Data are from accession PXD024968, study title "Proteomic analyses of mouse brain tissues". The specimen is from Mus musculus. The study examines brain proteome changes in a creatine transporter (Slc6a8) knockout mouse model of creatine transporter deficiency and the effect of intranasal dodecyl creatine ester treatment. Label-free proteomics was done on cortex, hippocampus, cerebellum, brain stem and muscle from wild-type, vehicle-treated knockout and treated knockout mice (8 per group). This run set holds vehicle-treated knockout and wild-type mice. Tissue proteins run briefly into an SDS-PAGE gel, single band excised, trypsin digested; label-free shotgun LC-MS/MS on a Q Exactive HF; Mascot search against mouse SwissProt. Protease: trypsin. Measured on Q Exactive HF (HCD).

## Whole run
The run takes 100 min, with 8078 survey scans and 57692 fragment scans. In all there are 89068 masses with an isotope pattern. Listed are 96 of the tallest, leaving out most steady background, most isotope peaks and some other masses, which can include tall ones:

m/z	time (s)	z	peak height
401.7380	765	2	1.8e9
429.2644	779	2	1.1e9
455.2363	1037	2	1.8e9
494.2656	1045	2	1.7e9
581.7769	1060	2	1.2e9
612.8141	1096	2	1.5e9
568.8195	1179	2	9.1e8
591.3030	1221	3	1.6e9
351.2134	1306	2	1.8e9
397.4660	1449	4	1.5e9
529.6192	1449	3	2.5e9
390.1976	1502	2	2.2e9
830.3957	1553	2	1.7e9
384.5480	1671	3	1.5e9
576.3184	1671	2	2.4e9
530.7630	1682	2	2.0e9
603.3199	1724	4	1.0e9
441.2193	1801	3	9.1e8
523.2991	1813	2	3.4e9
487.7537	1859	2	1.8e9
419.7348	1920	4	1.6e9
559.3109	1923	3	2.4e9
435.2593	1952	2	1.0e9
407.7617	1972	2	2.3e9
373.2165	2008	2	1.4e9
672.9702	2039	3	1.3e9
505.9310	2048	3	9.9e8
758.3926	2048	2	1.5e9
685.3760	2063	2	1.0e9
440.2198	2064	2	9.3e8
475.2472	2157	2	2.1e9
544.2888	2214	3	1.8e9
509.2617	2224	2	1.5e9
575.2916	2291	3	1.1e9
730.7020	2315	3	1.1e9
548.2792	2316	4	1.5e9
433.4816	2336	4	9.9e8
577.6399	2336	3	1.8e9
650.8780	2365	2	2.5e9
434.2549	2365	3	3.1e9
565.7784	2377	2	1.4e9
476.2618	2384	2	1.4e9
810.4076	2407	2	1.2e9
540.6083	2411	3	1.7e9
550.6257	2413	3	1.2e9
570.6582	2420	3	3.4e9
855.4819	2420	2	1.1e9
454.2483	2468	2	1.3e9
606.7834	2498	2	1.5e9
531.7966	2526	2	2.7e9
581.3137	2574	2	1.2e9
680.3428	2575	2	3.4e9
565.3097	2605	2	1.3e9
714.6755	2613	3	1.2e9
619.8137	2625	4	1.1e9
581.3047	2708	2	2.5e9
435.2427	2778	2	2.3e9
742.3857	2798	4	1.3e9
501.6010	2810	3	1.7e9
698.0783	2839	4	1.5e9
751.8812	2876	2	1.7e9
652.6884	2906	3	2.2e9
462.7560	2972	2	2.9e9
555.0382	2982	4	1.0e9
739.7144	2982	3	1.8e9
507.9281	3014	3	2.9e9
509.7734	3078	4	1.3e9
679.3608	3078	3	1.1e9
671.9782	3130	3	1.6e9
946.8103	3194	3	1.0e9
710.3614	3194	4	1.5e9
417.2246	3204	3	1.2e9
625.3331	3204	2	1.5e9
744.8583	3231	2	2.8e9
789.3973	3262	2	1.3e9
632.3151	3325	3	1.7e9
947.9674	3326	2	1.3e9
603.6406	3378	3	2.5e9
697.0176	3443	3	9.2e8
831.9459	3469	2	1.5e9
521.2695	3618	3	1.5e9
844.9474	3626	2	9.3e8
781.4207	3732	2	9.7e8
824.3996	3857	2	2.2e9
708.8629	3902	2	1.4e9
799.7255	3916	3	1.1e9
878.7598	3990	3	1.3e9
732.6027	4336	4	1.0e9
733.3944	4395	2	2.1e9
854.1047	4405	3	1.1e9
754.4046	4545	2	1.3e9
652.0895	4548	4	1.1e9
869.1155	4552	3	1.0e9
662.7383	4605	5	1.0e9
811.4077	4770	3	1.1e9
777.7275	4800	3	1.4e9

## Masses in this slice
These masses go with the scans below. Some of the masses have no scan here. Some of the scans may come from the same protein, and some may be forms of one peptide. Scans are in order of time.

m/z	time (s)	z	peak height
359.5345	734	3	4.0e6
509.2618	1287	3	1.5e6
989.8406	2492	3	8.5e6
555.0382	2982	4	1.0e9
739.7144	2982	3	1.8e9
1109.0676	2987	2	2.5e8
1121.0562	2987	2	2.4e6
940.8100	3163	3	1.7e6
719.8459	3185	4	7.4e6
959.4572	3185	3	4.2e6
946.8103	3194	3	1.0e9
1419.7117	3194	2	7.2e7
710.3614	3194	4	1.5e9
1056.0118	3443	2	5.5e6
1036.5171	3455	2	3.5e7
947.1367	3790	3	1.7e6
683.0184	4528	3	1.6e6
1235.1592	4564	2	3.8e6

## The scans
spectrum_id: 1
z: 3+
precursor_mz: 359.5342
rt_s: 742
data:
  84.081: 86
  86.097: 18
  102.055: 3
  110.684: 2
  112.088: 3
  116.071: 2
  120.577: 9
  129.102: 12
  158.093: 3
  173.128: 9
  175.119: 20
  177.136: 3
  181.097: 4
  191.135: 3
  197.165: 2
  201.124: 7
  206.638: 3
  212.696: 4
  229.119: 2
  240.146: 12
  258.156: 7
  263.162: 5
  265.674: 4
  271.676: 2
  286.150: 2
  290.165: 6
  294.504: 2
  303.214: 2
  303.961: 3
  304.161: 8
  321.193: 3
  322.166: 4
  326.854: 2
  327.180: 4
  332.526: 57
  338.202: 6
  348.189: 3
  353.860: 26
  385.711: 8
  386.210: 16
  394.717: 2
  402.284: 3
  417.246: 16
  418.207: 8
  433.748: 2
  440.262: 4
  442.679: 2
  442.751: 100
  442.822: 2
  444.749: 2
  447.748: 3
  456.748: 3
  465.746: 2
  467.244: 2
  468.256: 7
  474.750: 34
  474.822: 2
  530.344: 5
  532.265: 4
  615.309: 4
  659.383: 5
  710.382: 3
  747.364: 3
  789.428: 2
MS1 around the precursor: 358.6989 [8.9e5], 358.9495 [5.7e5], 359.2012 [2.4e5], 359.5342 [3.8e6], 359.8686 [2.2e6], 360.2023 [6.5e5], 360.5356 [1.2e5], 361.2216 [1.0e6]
Matches:
* KLRM[Oxidation]DLER: toss-up
* KIRM[Oxidation]DLER: toss-up
The I/L forms fit the peaks equally well.
From: Myosin-4 (Myh4, Q5SX39) (or a close relative)
Fragment ions under the best match: {"immonium K-NH3": 84.081, "immonium L/I": 86.097, "immonium E": 102.055, "immonium R-NH3": 112.088, "y1-NH3": 158.093, "y1": 175.119, "b3-NH3++": 191.135, "y2-H2O": 286.150, "y2": 304.161, "b5-NH3++": 322.166, "parent-CH4SO+++": 338.202, "parent-NH3+++": 353.860, "y6-CH4SO++": 386.210, "y3": 417.246, "y6++": 418.207, "y7-CH4SO++": 442.751, "y7-H2O++": 465.746, "y7++": 474.750, "y5-CH4SO": 615.309}

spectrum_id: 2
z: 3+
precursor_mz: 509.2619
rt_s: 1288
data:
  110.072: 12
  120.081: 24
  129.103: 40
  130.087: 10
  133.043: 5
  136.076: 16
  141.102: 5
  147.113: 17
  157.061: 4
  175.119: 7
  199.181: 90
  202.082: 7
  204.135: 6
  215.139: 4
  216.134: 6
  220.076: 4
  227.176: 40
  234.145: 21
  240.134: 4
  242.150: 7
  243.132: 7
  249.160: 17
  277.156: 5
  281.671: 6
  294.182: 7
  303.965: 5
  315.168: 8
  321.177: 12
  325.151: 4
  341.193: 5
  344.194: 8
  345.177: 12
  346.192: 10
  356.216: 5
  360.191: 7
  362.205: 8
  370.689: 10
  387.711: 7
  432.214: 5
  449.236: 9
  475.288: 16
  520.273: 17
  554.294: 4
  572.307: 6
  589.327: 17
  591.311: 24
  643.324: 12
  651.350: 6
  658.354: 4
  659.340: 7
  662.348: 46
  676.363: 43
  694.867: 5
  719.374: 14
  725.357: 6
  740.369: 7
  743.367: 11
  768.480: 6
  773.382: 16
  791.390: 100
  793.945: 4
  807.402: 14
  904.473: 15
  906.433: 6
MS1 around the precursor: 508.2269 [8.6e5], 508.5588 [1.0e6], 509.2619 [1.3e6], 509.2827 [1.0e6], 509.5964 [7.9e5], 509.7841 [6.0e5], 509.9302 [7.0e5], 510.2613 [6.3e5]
Matches:
* KK[Carbamidomethyl]EFEMSNLQSK: toss-up
* K[Carbamidomethyl]KEFEMSNLQSK: long shot
* KKE[Carbamidomethyl]FEMSNLQSK: long shot
* KKEFE[Carbamidomethyl]MSNLQSK: long shot
These differ only in where the modification sits.
From: Myosin-4 (Myh4, Q5SX39) (or a close relative), if the peptide is right
Fragment ions under the best match: {"immonium F": 120.081, "y1-H2O": 129.103, "y1-NH3": 130.087, "y1": 147.113, "y2-H2O": 216.134, "y2": 234.145, "internal SNL": 315.168, "y3-H2O": 344.194, "y3-NH3": 345.177, "b5++": 360.191, "y3": 362.205, "y4": 475.288, "y5-NH3": 572.307, "y5": 589.327, "y6-H2O": 658.354, "y6-NH3": 659.340, "y6": 676.363, "b5": 719.374, "y7": 807.402}

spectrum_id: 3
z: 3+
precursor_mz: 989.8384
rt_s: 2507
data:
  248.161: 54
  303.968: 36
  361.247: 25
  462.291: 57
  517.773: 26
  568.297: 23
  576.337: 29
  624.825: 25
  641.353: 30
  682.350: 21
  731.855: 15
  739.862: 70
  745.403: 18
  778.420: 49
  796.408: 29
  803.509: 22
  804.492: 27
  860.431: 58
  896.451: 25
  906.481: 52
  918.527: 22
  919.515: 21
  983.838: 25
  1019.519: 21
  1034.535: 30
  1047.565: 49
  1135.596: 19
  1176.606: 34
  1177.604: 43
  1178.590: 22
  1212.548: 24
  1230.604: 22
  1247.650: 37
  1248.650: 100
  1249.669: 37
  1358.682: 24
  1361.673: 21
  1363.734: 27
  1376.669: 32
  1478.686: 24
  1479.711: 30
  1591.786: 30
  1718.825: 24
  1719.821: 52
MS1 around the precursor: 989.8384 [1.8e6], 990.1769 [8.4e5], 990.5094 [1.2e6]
Matches:
* KALQEAHQQTLDDLQAEEDKVNTLTK with an M+1 precursor: toss-up
* KALQEAHQQTLDDLQ[Deamidated]AEEDKVNTLTK: toss-up
Either deamidation, or the instrument picked a heavier isotope.
From: Myosin-4 (Myh4, Q5SX39) (or a close relative)
Fragment ions under the best match: {"y2": 248.161, "y3": 361.247, "y4": 462.291, "b9++": 517.773, "b10++": 568.297, "y5": 576.337, "b6": 641.353, "b12++": 682.350, "b13++": 739.862, "b7": 778.420, "b14++": 796.408, "y7": 803.509, "b15++": 860.431, "b8": 906.481, "y8": 918.527, "parent-NH3+++": 983.838, "b9": 1034.535, "y9": 1047.565, "b10": 1135.596, "y10": 1176.606, "y10 iso1": 1177.604, "y11-NH3": 1230.604, "y11": 1247.650, "b11": 1248.650, "y12-NH3": 1358.682, "b14": 1591.786, "y15": 1718.825, "y15 iso1": 1719.821}

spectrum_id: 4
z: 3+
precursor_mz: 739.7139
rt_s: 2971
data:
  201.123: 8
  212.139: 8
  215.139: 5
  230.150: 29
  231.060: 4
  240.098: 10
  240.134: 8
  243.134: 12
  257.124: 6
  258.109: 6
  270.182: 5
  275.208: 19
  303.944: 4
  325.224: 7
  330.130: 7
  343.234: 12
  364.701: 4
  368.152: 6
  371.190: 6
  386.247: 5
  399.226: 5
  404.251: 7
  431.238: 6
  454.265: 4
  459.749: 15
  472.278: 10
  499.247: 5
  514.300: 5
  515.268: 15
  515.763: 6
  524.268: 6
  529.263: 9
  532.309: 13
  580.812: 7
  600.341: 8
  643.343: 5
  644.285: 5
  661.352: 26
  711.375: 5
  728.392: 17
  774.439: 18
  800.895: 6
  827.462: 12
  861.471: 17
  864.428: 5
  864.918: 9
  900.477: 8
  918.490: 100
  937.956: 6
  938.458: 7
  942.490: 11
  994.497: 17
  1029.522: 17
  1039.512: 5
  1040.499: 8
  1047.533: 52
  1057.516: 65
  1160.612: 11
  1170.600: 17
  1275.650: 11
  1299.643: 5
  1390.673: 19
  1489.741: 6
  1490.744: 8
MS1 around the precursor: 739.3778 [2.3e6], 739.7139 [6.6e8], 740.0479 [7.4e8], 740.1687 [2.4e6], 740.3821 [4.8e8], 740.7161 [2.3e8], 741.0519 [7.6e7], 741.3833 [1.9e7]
Matches:
* TKLEQQVDDLEGSLEQEKK: near certain
From: Myosin-4 (Myh4, Q5SX39) (or a close relative)
Fragment ions: {"internal SL": 201.123, "b2-H2O": 212.139, "internal LE-CO": 215.139, "b2": 230.150, "internal DD": 231.060, "internal EQ-H2O": 240.098, "internal LE": 243.134, "internal QQ": 257.124, "internal EQ": 258.109, "y2": 275.208, "b3-H2O": 325.224, "internal VDD": 330.130, "b3": 343.234, "b6++": 364.701, "internal LEQ": 371.190, "y3": 404.251, "y7++": 431.238, "b4-H2O": 454.265, "y8++": 459.749, "b4": 472.278, "y4-H2O": 514.300, "y9-H2O++": 515.268, "y9++": 524.268, "b9++": 529.263, "y4": 532.309, "y10++": 580.812, "b5": 600.341, "y5-H2O": 643.343, "y5": 661.352, "b6-NH3": 711.375, "b6": 728.392, "y6": 774.439, "y14-NH3++": 800.895, "b7": 827.462, "y7": 861.471, "y15-H2O++": 864.428, "y15-NH3++": 864.918, "y8-H2O": 900.477, "y8": 918.490, "y16++": 937.956, "y16++ iso1": 938.458, "b8": 942.490, "y17++": 994.497, "y9-H2O": 1029.522, "b9-H2O": 1039.512, "b9-NH3": 1040.499, "y9": 1047.533, "b9": 1057.516, "y10": 1160.612, "b10": 1170.600, "y11": 1275.650, "b11": 1299.643, "y12": 1390.673, "y13": 1489.741, "y13 iso1": 1490.744}

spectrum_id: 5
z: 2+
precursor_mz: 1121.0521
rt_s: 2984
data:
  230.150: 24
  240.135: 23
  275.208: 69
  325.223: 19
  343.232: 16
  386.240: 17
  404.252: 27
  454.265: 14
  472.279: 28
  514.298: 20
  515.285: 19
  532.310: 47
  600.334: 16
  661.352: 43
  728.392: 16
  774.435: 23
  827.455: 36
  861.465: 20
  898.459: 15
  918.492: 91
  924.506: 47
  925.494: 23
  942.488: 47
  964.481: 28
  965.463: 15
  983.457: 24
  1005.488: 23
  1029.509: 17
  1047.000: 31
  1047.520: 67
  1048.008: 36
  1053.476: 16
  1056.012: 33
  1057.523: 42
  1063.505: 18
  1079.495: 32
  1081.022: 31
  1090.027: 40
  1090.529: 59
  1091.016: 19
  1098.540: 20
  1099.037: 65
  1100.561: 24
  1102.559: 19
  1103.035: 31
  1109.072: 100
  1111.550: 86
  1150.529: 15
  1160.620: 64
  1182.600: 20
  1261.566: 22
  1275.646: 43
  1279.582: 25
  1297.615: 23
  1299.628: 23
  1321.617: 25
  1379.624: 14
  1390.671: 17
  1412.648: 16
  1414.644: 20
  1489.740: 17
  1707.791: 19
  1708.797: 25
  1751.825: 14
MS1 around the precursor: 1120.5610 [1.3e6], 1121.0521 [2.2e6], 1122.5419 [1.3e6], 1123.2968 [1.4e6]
Relative to scan 4, the neutral mass is about 23.97 Da heavier. Recurring here: scan 4's b9, y2, y3, y4, y5, y6, y7 and y8. Moved by the same mass: scan 4's y12 to 1414.644.
Matches:
* TKLEQQVDDLEGSLEQEKK plus an aluminium ion in place of three protons (+23.958 Da), site not determined: very likely
From: Myosin-4 (Myh4, Q5SX39) (or a close relative)
Fragment ions: {"b2": 230.150, "y2": 275.208, "b3-H2O": 325.223, "b3": 343.232, "y3-H2O": 386.240, "y3": 404.252, "b4-H2O": 454.265, "b4": 472.279, "y4-H2O": 514.298, "y4-NH3": 515.285, "y4": 532.310, "b5": 600.334, "y5": 661.352, "b6": 728.392, "y6": 774.435, "b7": 827.455, "y7": 861.465, "y8": 918.492, "b8": 942.488, "b18++": 1048.008, "y9-H2O": 1053.476, "b9": 1057.523, "y12": 1414.644, "y15-H2O": 1751.825}

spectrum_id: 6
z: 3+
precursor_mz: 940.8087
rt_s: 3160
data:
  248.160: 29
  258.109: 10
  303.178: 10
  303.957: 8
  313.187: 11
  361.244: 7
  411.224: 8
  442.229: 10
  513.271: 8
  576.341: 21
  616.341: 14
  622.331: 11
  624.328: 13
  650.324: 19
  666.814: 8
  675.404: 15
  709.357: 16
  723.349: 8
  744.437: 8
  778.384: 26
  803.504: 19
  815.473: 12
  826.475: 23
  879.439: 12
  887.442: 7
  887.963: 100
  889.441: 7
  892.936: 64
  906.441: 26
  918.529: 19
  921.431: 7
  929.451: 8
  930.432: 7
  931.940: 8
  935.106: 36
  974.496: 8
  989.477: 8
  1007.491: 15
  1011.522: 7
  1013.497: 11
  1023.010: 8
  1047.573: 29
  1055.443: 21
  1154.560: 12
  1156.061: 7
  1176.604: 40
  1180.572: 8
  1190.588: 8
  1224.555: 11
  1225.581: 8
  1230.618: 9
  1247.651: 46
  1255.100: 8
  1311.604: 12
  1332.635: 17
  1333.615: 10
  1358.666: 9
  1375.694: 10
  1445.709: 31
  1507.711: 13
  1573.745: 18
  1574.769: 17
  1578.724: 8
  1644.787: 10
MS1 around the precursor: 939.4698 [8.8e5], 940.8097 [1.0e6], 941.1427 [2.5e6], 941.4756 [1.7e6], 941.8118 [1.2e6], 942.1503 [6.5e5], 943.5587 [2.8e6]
Matches:
* ALQEAHQQTLD[Dehydrated]DLQAEEDKVNTLTK: toss-up
* ALQEAHQQTLDD[Dehydrated]LQAEEDKVNTLTK: toss-up
These differ only in where the modification sits.
From: Myosin-4 (Myh4, Q5SX39) (or a close relative)
Fragment ions under the best match: {"y2": 248.160, "internal QE": 258.109, "b3": 313.187, "y3": 361.244, "b4": 442.229, "b5": 513.271, "y5": 576.341, "a6": 622.331, "y11++": 624.328, "b6": 650.324, "b12++": 666.814, "y6": 675.404, "b13++": 723.349, "b7": 778.384, "y7": 803.504, "b8": 906.441, "y8": 918.529, "b9-H2O": 989.477, "b9": 1007.491, "y18-NH3++": 1013.497, "y9": 1047.573, "y20++": 1154.560, "y10": 1176.604, "y11-NH3": 1230.618, "y11": 1247.651, "b12": 1332.635, "y12-NH3": 1358.666, "y12": 1375.694, "b13": 1445.709, "b14": 1573.745, "b15": 1644.787}

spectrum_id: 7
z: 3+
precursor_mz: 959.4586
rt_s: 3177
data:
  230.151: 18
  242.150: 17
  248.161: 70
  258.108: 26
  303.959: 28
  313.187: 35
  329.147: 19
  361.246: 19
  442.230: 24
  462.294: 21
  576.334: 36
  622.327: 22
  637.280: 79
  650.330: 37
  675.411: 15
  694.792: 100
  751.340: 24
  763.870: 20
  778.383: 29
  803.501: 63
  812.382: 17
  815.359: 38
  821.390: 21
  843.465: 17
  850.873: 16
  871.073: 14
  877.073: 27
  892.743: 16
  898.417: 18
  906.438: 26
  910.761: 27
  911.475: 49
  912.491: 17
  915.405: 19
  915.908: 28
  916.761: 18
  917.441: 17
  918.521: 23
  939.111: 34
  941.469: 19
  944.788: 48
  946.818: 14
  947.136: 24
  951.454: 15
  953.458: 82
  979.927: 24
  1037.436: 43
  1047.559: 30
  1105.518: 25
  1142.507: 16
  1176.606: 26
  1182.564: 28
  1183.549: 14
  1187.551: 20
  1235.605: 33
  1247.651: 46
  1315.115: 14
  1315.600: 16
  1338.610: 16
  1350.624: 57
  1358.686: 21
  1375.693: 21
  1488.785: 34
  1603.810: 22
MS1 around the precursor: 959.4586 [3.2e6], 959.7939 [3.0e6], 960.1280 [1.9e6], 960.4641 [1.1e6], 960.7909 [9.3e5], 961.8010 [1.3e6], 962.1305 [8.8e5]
Matches:
* ALQEAHQQTLDDLQAEEDKVNTLTK with a calcium ion in place of two protons (+37.947 Da) (unlocalised): very likely
From: Myosin-4 (Myh4, Q5SX39) (or a close relative)
Fragment ions: {"y2-H2O": 230.151, "internal LQ": 242.150, "y2": 248.161, "internal QE": 258.108, "b3": 313.187, "internal QEA": 329.147, "y3": 361.246, "b4": 442.230, "y4": 462.294, "y5": 576.334, "a6": 622.327, "b11++": 637.280, "b6": 650.330, "y6": 675.411, "b12++": 694.792, "b13++": 751.340, "b7": 778.383, "y7": 803.501, "b14++": 815.359, "b15++": 850.873, "b8": 906.438, "b16++": 915.405, "b16++ iso1": 915.908, "y8": 918.521, "parent-H2O+++": 953.458, "b17++": 979.927, "b18++": 1037.436, "y9": 1047.559, "y19-NH3++": 1105.518, "b20-NH3++": 1142.507, "y10": 1176.606, "y20++": 1182.564, "y11": 1247.651, "b23++": 1315.115, "y12-NH3": 1358.686, "y12": 1375.693, "y13": 1488.785, "y14": 1603.810}

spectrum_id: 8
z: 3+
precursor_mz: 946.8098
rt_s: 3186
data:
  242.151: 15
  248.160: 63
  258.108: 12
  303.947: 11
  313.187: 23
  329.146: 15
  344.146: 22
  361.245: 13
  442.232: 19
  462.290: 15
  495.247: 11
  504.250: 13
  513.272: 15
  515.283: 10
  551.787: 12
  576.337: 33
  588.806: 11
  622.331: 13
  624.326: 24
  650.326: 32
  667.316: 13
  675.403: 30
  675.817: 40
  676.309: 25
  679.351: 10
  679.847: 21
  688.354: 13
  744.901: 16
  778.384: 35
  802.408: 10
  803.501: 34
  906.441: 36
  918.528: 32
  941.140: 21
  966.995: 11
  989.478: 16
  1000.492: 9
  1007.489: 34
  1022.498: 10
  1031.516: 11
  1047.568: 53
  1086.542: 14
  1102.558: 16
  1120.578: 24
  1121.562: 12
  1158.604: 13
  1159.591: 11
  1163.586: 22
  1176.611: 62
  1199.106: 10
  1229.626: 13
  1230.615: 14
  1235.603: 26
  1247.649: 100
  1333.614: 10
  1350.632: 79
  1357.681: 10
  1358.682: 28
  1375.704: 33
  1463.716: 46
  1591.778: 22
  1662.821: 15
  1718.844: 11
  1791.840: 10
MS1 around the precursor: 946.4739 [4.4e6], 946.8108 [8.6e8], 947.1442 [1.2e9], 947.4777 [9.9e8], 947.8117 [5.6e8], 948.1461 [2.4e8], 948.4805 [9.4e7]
Relative to scan 7, this peptide measures about 37.95 Da lighter. The peaks in common include that scan's y5, y6, y7, y8, y9, y10, y11 and y12. Shifted by that mass, divided by the ion's charge: scan 7's b12++ to 675.817, y20++ to 1163.586.
Matches:
* ALQEAHQQTLDDLQAEEDKVNTLTK: near certain
From: Myosin-4 (Myh4, Q5SX39) (or a close relative)
Fragment ions: {"internal LQ": 242.151, "y2": 248.160, "internal QE": 258.108, "b3": 313.187, "internal QEA": 329.146, "internal LDD": 344.146, "y3": 361.245, "b4": 442.232, "y4": 462.290, "b9++": 504.250, "b5": 513.272, "y9-H2O++": 515.283, "b10-H2O++": 551.787, "y5": 576.337, "y10++": 588.806, "a6": 622.331, "y11++": 624.326, "b6": 650.326, "y6": 675.403, "b12++": 675.817, "y12-H2O++": 679.351, "y12-NH3++": 679.847, "y12++": 688.354, "y13++": 744.901, "b7": 778.384, "y14++": 802.408, "y7": 803.501, "b8": 906.441, "y8": 918.528, "parent-NH3+++": 941.140, "y17++": 966.995, "b9-H2O": 989.478, "b9": 1007.489, "y18-NH3++": 1022.498, "y9": 1047.568, "y19-NH3++": 1086.542, "b10-H2O": 1102.558, "b10": 1120.578, "y10-H2O": 1158.604, "y10-NH3": 1159.591, "y20++": 1163.586, "y10": 1176.611, "y21++": 1199.106, "y11-H2O": 1229.626, "y11-NH3": 1230.615, "b11": 1235.603, "y11": 1247.649, "b12-NH3": 1333.614, "b12": 1350.632, "y12-H2O": 1357.681, "y12-NH3": 1358.682, "y12": 1375.704, "b13": 1463.716, "b14": 1591.778, "b15": 1662.821, "y15": 1718.844, "b16": 1791.840}

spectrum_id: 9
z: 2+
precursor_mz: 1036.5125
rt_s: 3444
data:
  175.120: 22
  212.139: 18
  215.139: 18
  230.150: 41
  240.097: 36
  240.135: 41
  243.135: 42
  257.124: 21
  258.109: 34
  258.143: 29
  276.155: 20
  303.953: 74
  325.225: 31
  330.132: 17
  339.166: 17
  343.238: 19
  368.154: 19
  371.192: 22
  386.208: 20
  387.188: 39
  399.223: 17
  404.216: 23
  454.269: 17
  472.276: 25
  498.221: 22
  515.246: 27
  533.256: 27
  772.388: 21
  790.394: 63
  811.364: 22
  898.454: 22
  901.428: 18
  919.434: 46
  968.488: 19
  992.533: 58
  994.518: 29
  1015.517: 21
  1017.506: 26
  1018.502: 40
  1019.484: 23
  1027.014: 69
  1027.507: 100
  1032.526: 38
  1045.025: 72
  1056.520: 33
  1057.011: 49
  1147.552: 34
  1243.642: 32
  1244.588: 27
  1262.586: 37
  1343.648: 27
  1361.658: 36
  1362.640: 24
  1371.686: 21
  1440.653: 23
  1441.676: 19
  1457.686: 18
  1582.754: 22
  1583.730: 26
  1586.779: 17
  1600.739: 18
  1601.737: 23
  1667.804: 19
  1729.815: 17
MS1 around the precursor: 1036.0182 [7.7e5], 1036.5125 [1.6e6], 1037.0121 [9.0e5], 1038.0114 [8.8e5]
Matches:
* TKLEQQ[Ammonia-loss]VDDLEGSLEQEK: long shot
* TKLEQ[Ammonia-loss]QVDDLEGSLEQEK: long shot
These differ only in where the modification sits.
From: Myosin-4 (Myh4, Q5SX39) (or a close relative), if the peptide is right
Fragment ions under the best match: {"b2-H2O": 212.139, "internal LE-CO": 215.139, "b2": 230.150, "internal QQ[Ammonia-loss]": 240.097, "internal LE": 243.135, "internal EQ": 258.109, "y2-H2O": 258.143, "y2": 276.155, "b3-H2O": 325.225, "internal VDD": 330.132, "internal QQ[Ammonia-loss]V": 339.166, "b3": 343.238, "internal LEQ": 371.192, "y3-H2O": 386.208, "y3-NH3": 387.188, "y3": 404.216, "b4-H2O": 454.269, "b4": 472.276, "y4-H2O": 515.246, "y4": 533.256, "y7-H2O": 772.388, "y7": 790.394, "y8-H2O": 901.428, "y8": 919.434, "parent-H2O++": 1027.507, "y9": 1032.526, "y10": 1147.552, "y11-H2O": 1244.588, "y11": 1262.586, "y12-H2O": 1343.648, "y12": 1361.658, "y14-H2O": 1582.754, "y14-NH3": 1583.730, "y14": 1600.739, "y14 iso1": 1601.737}

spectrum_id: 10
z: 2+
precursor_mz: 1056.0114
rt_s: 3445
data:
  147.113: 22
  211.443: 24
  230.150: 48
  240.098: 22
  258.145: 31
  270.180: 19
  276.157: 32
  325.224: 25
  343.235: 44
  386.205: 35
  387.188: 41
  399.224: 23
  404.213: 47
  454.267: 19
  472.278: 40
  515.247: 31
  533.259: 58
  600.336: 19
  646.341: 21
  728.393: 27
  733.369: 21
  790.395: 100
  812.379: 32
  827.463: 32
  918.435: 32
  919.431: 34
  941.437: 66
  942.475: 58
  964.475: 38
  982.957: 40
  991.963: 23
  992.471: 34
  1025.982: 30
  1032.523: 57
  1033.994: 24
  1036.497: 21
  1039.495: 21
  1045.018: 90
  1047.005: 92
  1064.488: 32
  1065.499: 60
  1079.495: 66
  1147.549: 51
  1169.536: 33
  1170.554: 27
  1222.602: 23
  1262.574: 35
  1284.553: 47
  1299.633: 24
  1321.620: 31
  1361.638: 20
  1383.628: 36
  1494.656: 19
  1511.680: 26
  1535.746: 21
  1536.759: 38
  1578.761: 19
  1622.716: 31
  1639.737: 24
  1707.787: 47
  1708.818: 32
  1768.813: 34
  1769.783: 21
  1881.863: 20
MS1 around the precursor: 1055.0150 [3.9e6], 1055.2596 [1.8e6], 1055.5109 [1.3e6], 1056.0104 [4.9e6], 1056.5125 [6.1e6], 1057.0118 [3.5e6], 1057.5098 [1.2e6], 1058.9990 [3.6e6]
Against scan 4, the neutral mass is about 106.11 Da lighter. Shared peaks include that scan's b2, b3, b4, b5, b6, b7 and b8. Shifted by that mass, divided by the ion's charge: that scan's y11 to 1169.536 (y10 here), y12 to 1284.553 (y11 here), y13 to 1383.628 (y12 here), y17++ to 941.437 (y16++ here).
Matches:
* TKLEQQVDDLEGSLEQEK with a sodium ion in place of a proton (+21.982 Da); the site is not settled: very likely
From: Myosin-4 (Myh4, Q5SX39) (or a close relative)
Fragment ions: {"y1": 147.113, "b2": 230.150, "y2-H2O": 258.145, "y2": 276.157, "b3-H2O": 325.224, "b3": 343.235, "y3-H2O": 386.205, "y3-NH3": 387.188, "y3": 404.213, "b4-H2O": 454.267, "b4": 472.278, "y4-H2O": 515.247, "y4": 533.259, "b5": 600.336, "y5": 646.341, "b6": 728.393, "y6": 733.369, "y7": 790.395, "b7": 827.463, "b16++": 918.435, "y8": 919.431, "y16++": 941.437, "b8": 942.475, "b17++": 982.957, "y9": 1032.523, "parent-H2O++": 1047.005, "b9": 1079.495, "y10": 1169.536, "y11": 1284.553, "b11": 1321.620, "b12-NH3": 1361.638, "y12": 1383.628, "y13-NH3": 1494.656, "y13": 1511.680, "b14": 1578.761, "y14-NH3": 1622.716, "y14": 1639.737, "b15": 1707.787, "y16": 1881.863}

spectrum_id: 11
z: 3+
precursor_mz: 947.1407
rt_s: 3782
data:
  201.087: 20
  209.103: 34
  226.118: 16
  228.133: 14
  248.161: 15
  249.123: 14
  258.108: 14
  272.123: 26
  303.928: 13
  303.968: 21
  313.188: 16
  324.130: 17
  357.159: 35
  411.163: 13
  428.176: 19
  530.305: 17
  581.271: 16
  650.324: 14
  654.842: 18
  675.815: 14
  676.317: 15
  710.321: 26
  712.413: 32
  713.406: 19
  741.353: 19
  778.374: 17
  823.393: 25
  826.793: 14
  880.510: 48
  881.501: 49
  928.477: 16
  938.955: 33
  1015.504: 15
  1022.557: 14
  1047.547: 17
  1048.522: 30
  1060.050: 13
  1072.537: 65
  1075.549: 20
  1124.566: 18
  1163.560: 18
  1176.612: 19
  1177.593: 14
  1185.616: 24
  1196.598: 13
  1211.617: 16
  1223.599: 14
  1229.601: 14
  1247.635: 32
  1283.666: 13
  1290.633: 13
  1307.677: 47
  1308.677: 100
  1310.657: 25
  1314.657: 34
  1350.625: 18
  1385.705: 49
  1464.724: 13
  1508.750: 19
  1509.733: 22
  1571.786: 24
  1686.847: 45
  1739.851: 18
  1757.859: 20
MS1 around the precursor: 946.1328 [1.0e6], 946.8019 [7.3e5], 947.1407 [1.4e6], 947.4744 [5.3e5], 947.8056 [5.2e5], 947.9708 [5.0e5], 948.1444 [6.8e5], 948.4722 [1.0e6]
Matches:
* ALQEAHQQTLDDLQAEEDKVNTLTK with an M+1 precursor: toss-up
* ALQEAHQQTLDDLQ[Deamidated]AEEDKVNTLTK: long shot
From: Myosin-4 (Myh4, Q5SX39) (or a close relative), if the peptide is right
Fragment ions under the best match: {"y2": 248.161, "b3": 313.188, "b6": 650.324, "b12++": 675.815, "b12++ iso1": 676.317, "b7": 778.374, "b15-NH3++": 823.393, "y20++": 1163.560, "y10": 1176.612, "y11": 1247.635, "b12": 1350.625}

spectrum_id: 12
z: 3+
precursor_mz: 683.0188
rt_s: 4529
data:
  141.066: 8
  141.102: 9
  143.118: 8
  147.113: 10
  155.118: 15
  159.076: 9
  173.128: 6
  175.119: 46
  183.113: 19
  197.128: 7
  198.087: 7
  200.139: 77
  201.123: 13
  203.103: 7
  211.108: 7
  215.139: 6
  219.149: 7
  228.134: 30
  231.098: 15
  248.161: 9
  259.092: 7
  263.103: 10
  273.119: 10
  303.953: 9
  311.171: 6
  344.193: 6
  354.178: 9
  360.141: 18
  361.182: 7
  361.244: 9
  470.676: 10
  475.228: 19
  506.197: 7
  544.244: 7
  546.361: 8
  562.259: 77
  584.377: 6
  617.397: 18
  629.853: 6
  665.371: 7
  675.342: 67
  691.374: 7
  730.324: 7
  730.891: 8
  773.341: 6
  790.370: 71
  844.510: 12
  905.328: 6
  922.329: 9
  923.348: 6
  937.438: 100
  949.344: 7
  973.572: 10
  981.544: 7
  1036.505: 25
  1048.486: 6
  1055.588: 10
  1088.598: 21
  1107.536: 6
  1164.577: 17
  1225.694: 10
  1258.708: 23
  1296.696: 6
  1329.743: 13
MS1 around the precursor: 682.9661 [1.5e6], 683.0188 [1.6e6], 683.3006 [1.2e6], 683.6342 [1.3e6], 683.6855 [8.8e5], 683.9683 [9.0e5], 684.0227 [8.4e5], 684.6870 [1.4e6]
Matches:
* NLTEEMAGLDENIAK[Carbamidomethyl]LTK: very likely
From: Myosin-4 (Myh4, Q5SX39) (or a close relative)
Fragment ions: {"y1": 147.113, "a2": 200.139, "b2-NH3": 211.108, "b2": 228.134, "y2": 248.161, "b3-H2O": 311.171, "internal TEE": 360.141, "y3": 361.244, "y4": 546.361, "y5": 617.397, "y11++": 629.853, "y12++": 665.371, "y13++": 730.891, "y8": 973.572, "y9": 1088.598, "y11": 1258.708, "y12": 1329.743}

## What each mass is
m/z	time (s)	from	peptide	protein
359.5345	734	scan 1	KLRM[Oxidation]DLER (I or L uncertain)	Myh4 (or a close relative)
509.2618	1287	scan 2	KK[Carbamidomethyl]EFEMSNLQSK (uncertain)	Myh4 (or a close relative), if the peptide is right
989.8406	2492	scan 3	KALQEAHQQTLDDLQAEEDKVNTLTK with an M+1 precursor (uncertain)	Myh4 (or a close relative)
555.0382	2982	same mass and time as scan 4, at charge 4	TKLEQQVDDLEGSLEQEKK	Myh4 (or a close relative)
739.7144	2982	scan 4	TKLEQQVDDLEGSLEQEKK	Myh4 (or a close relative)
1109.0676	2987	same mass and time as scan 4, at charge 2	TKLEQQVDDLEGSLEQEKK	Myh4 (or a close relative)
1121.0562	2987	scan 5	TKLEQQVDDLEGSLEQEKK with an aluminium ion in place of three protons (+23.958 Da) (unlocalised)	Myh4 (or a close relative)
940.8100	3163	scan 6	ALQEAHQQTLD[Dehydrated]DLQAEEDKVNTLTK (site uncertain)	Myh4 (or a close relative)
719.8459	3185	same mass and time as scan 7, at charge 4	ALQEAHQQTLDDLQAEEDKVNTLTK, carrying a calcium ion in place of two protons (+37.947 Da) at an undetermined site	Myh4 (or a close relative)
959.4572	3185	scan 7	ALQEAHQQTLDDLQAEEDKVNTLTK with a calcium ion in place of two protons (+37.947 Da); the site is not settled	Myh4 (or a close relative)
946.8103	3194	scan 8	ALQEAHQQTLDDLQAEEDKVNTLTK	Myh4 (or a close relative)
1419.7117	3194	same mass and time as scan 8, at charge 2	ALQEAHQQTLDDLQAEEDKVNTLTK	Myh4 (or a close relative)
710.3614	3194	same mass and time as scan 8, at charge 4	ALQEAHQQTLDDLQAEEDKVNTLTK	Myh4 (or a close relative)
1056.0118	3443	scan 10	TKLEQQVDDLEGSLEQEK plus a sodium ion in place of a proton (+21.982 Da), site not determined	Myh4 (or a close relative)
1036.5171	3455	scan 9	TKLEQQ[Ammonia-loss]VDDLEGSLEQEK (only a guess)	Myh4 (or a close relative), if the peptide is right
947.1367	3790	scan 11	ALQEAHQQTLDDLQAEEDKVNTLTK with an M+1 precursor (uncertain)	Myh4 (or a close relative), if the peptide is right
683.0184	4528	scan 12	NLTEEMAGLDENIAK[Carbamidomethyl]LTK	Myh4 (or a close relative)
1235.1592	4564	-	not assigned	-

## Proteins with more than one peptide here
- Scans 1, 3, 4, 5, 6, 7, 8, 10 and 12: 6 peptides of Myosin-4 (Myh4, Q5SX39). These scans cover residues 981-998, 1001-1026 and 1029-1054 of its 1939 residues. Each could also come from a close relative. Scans 2, 9 and 11 may belong here too.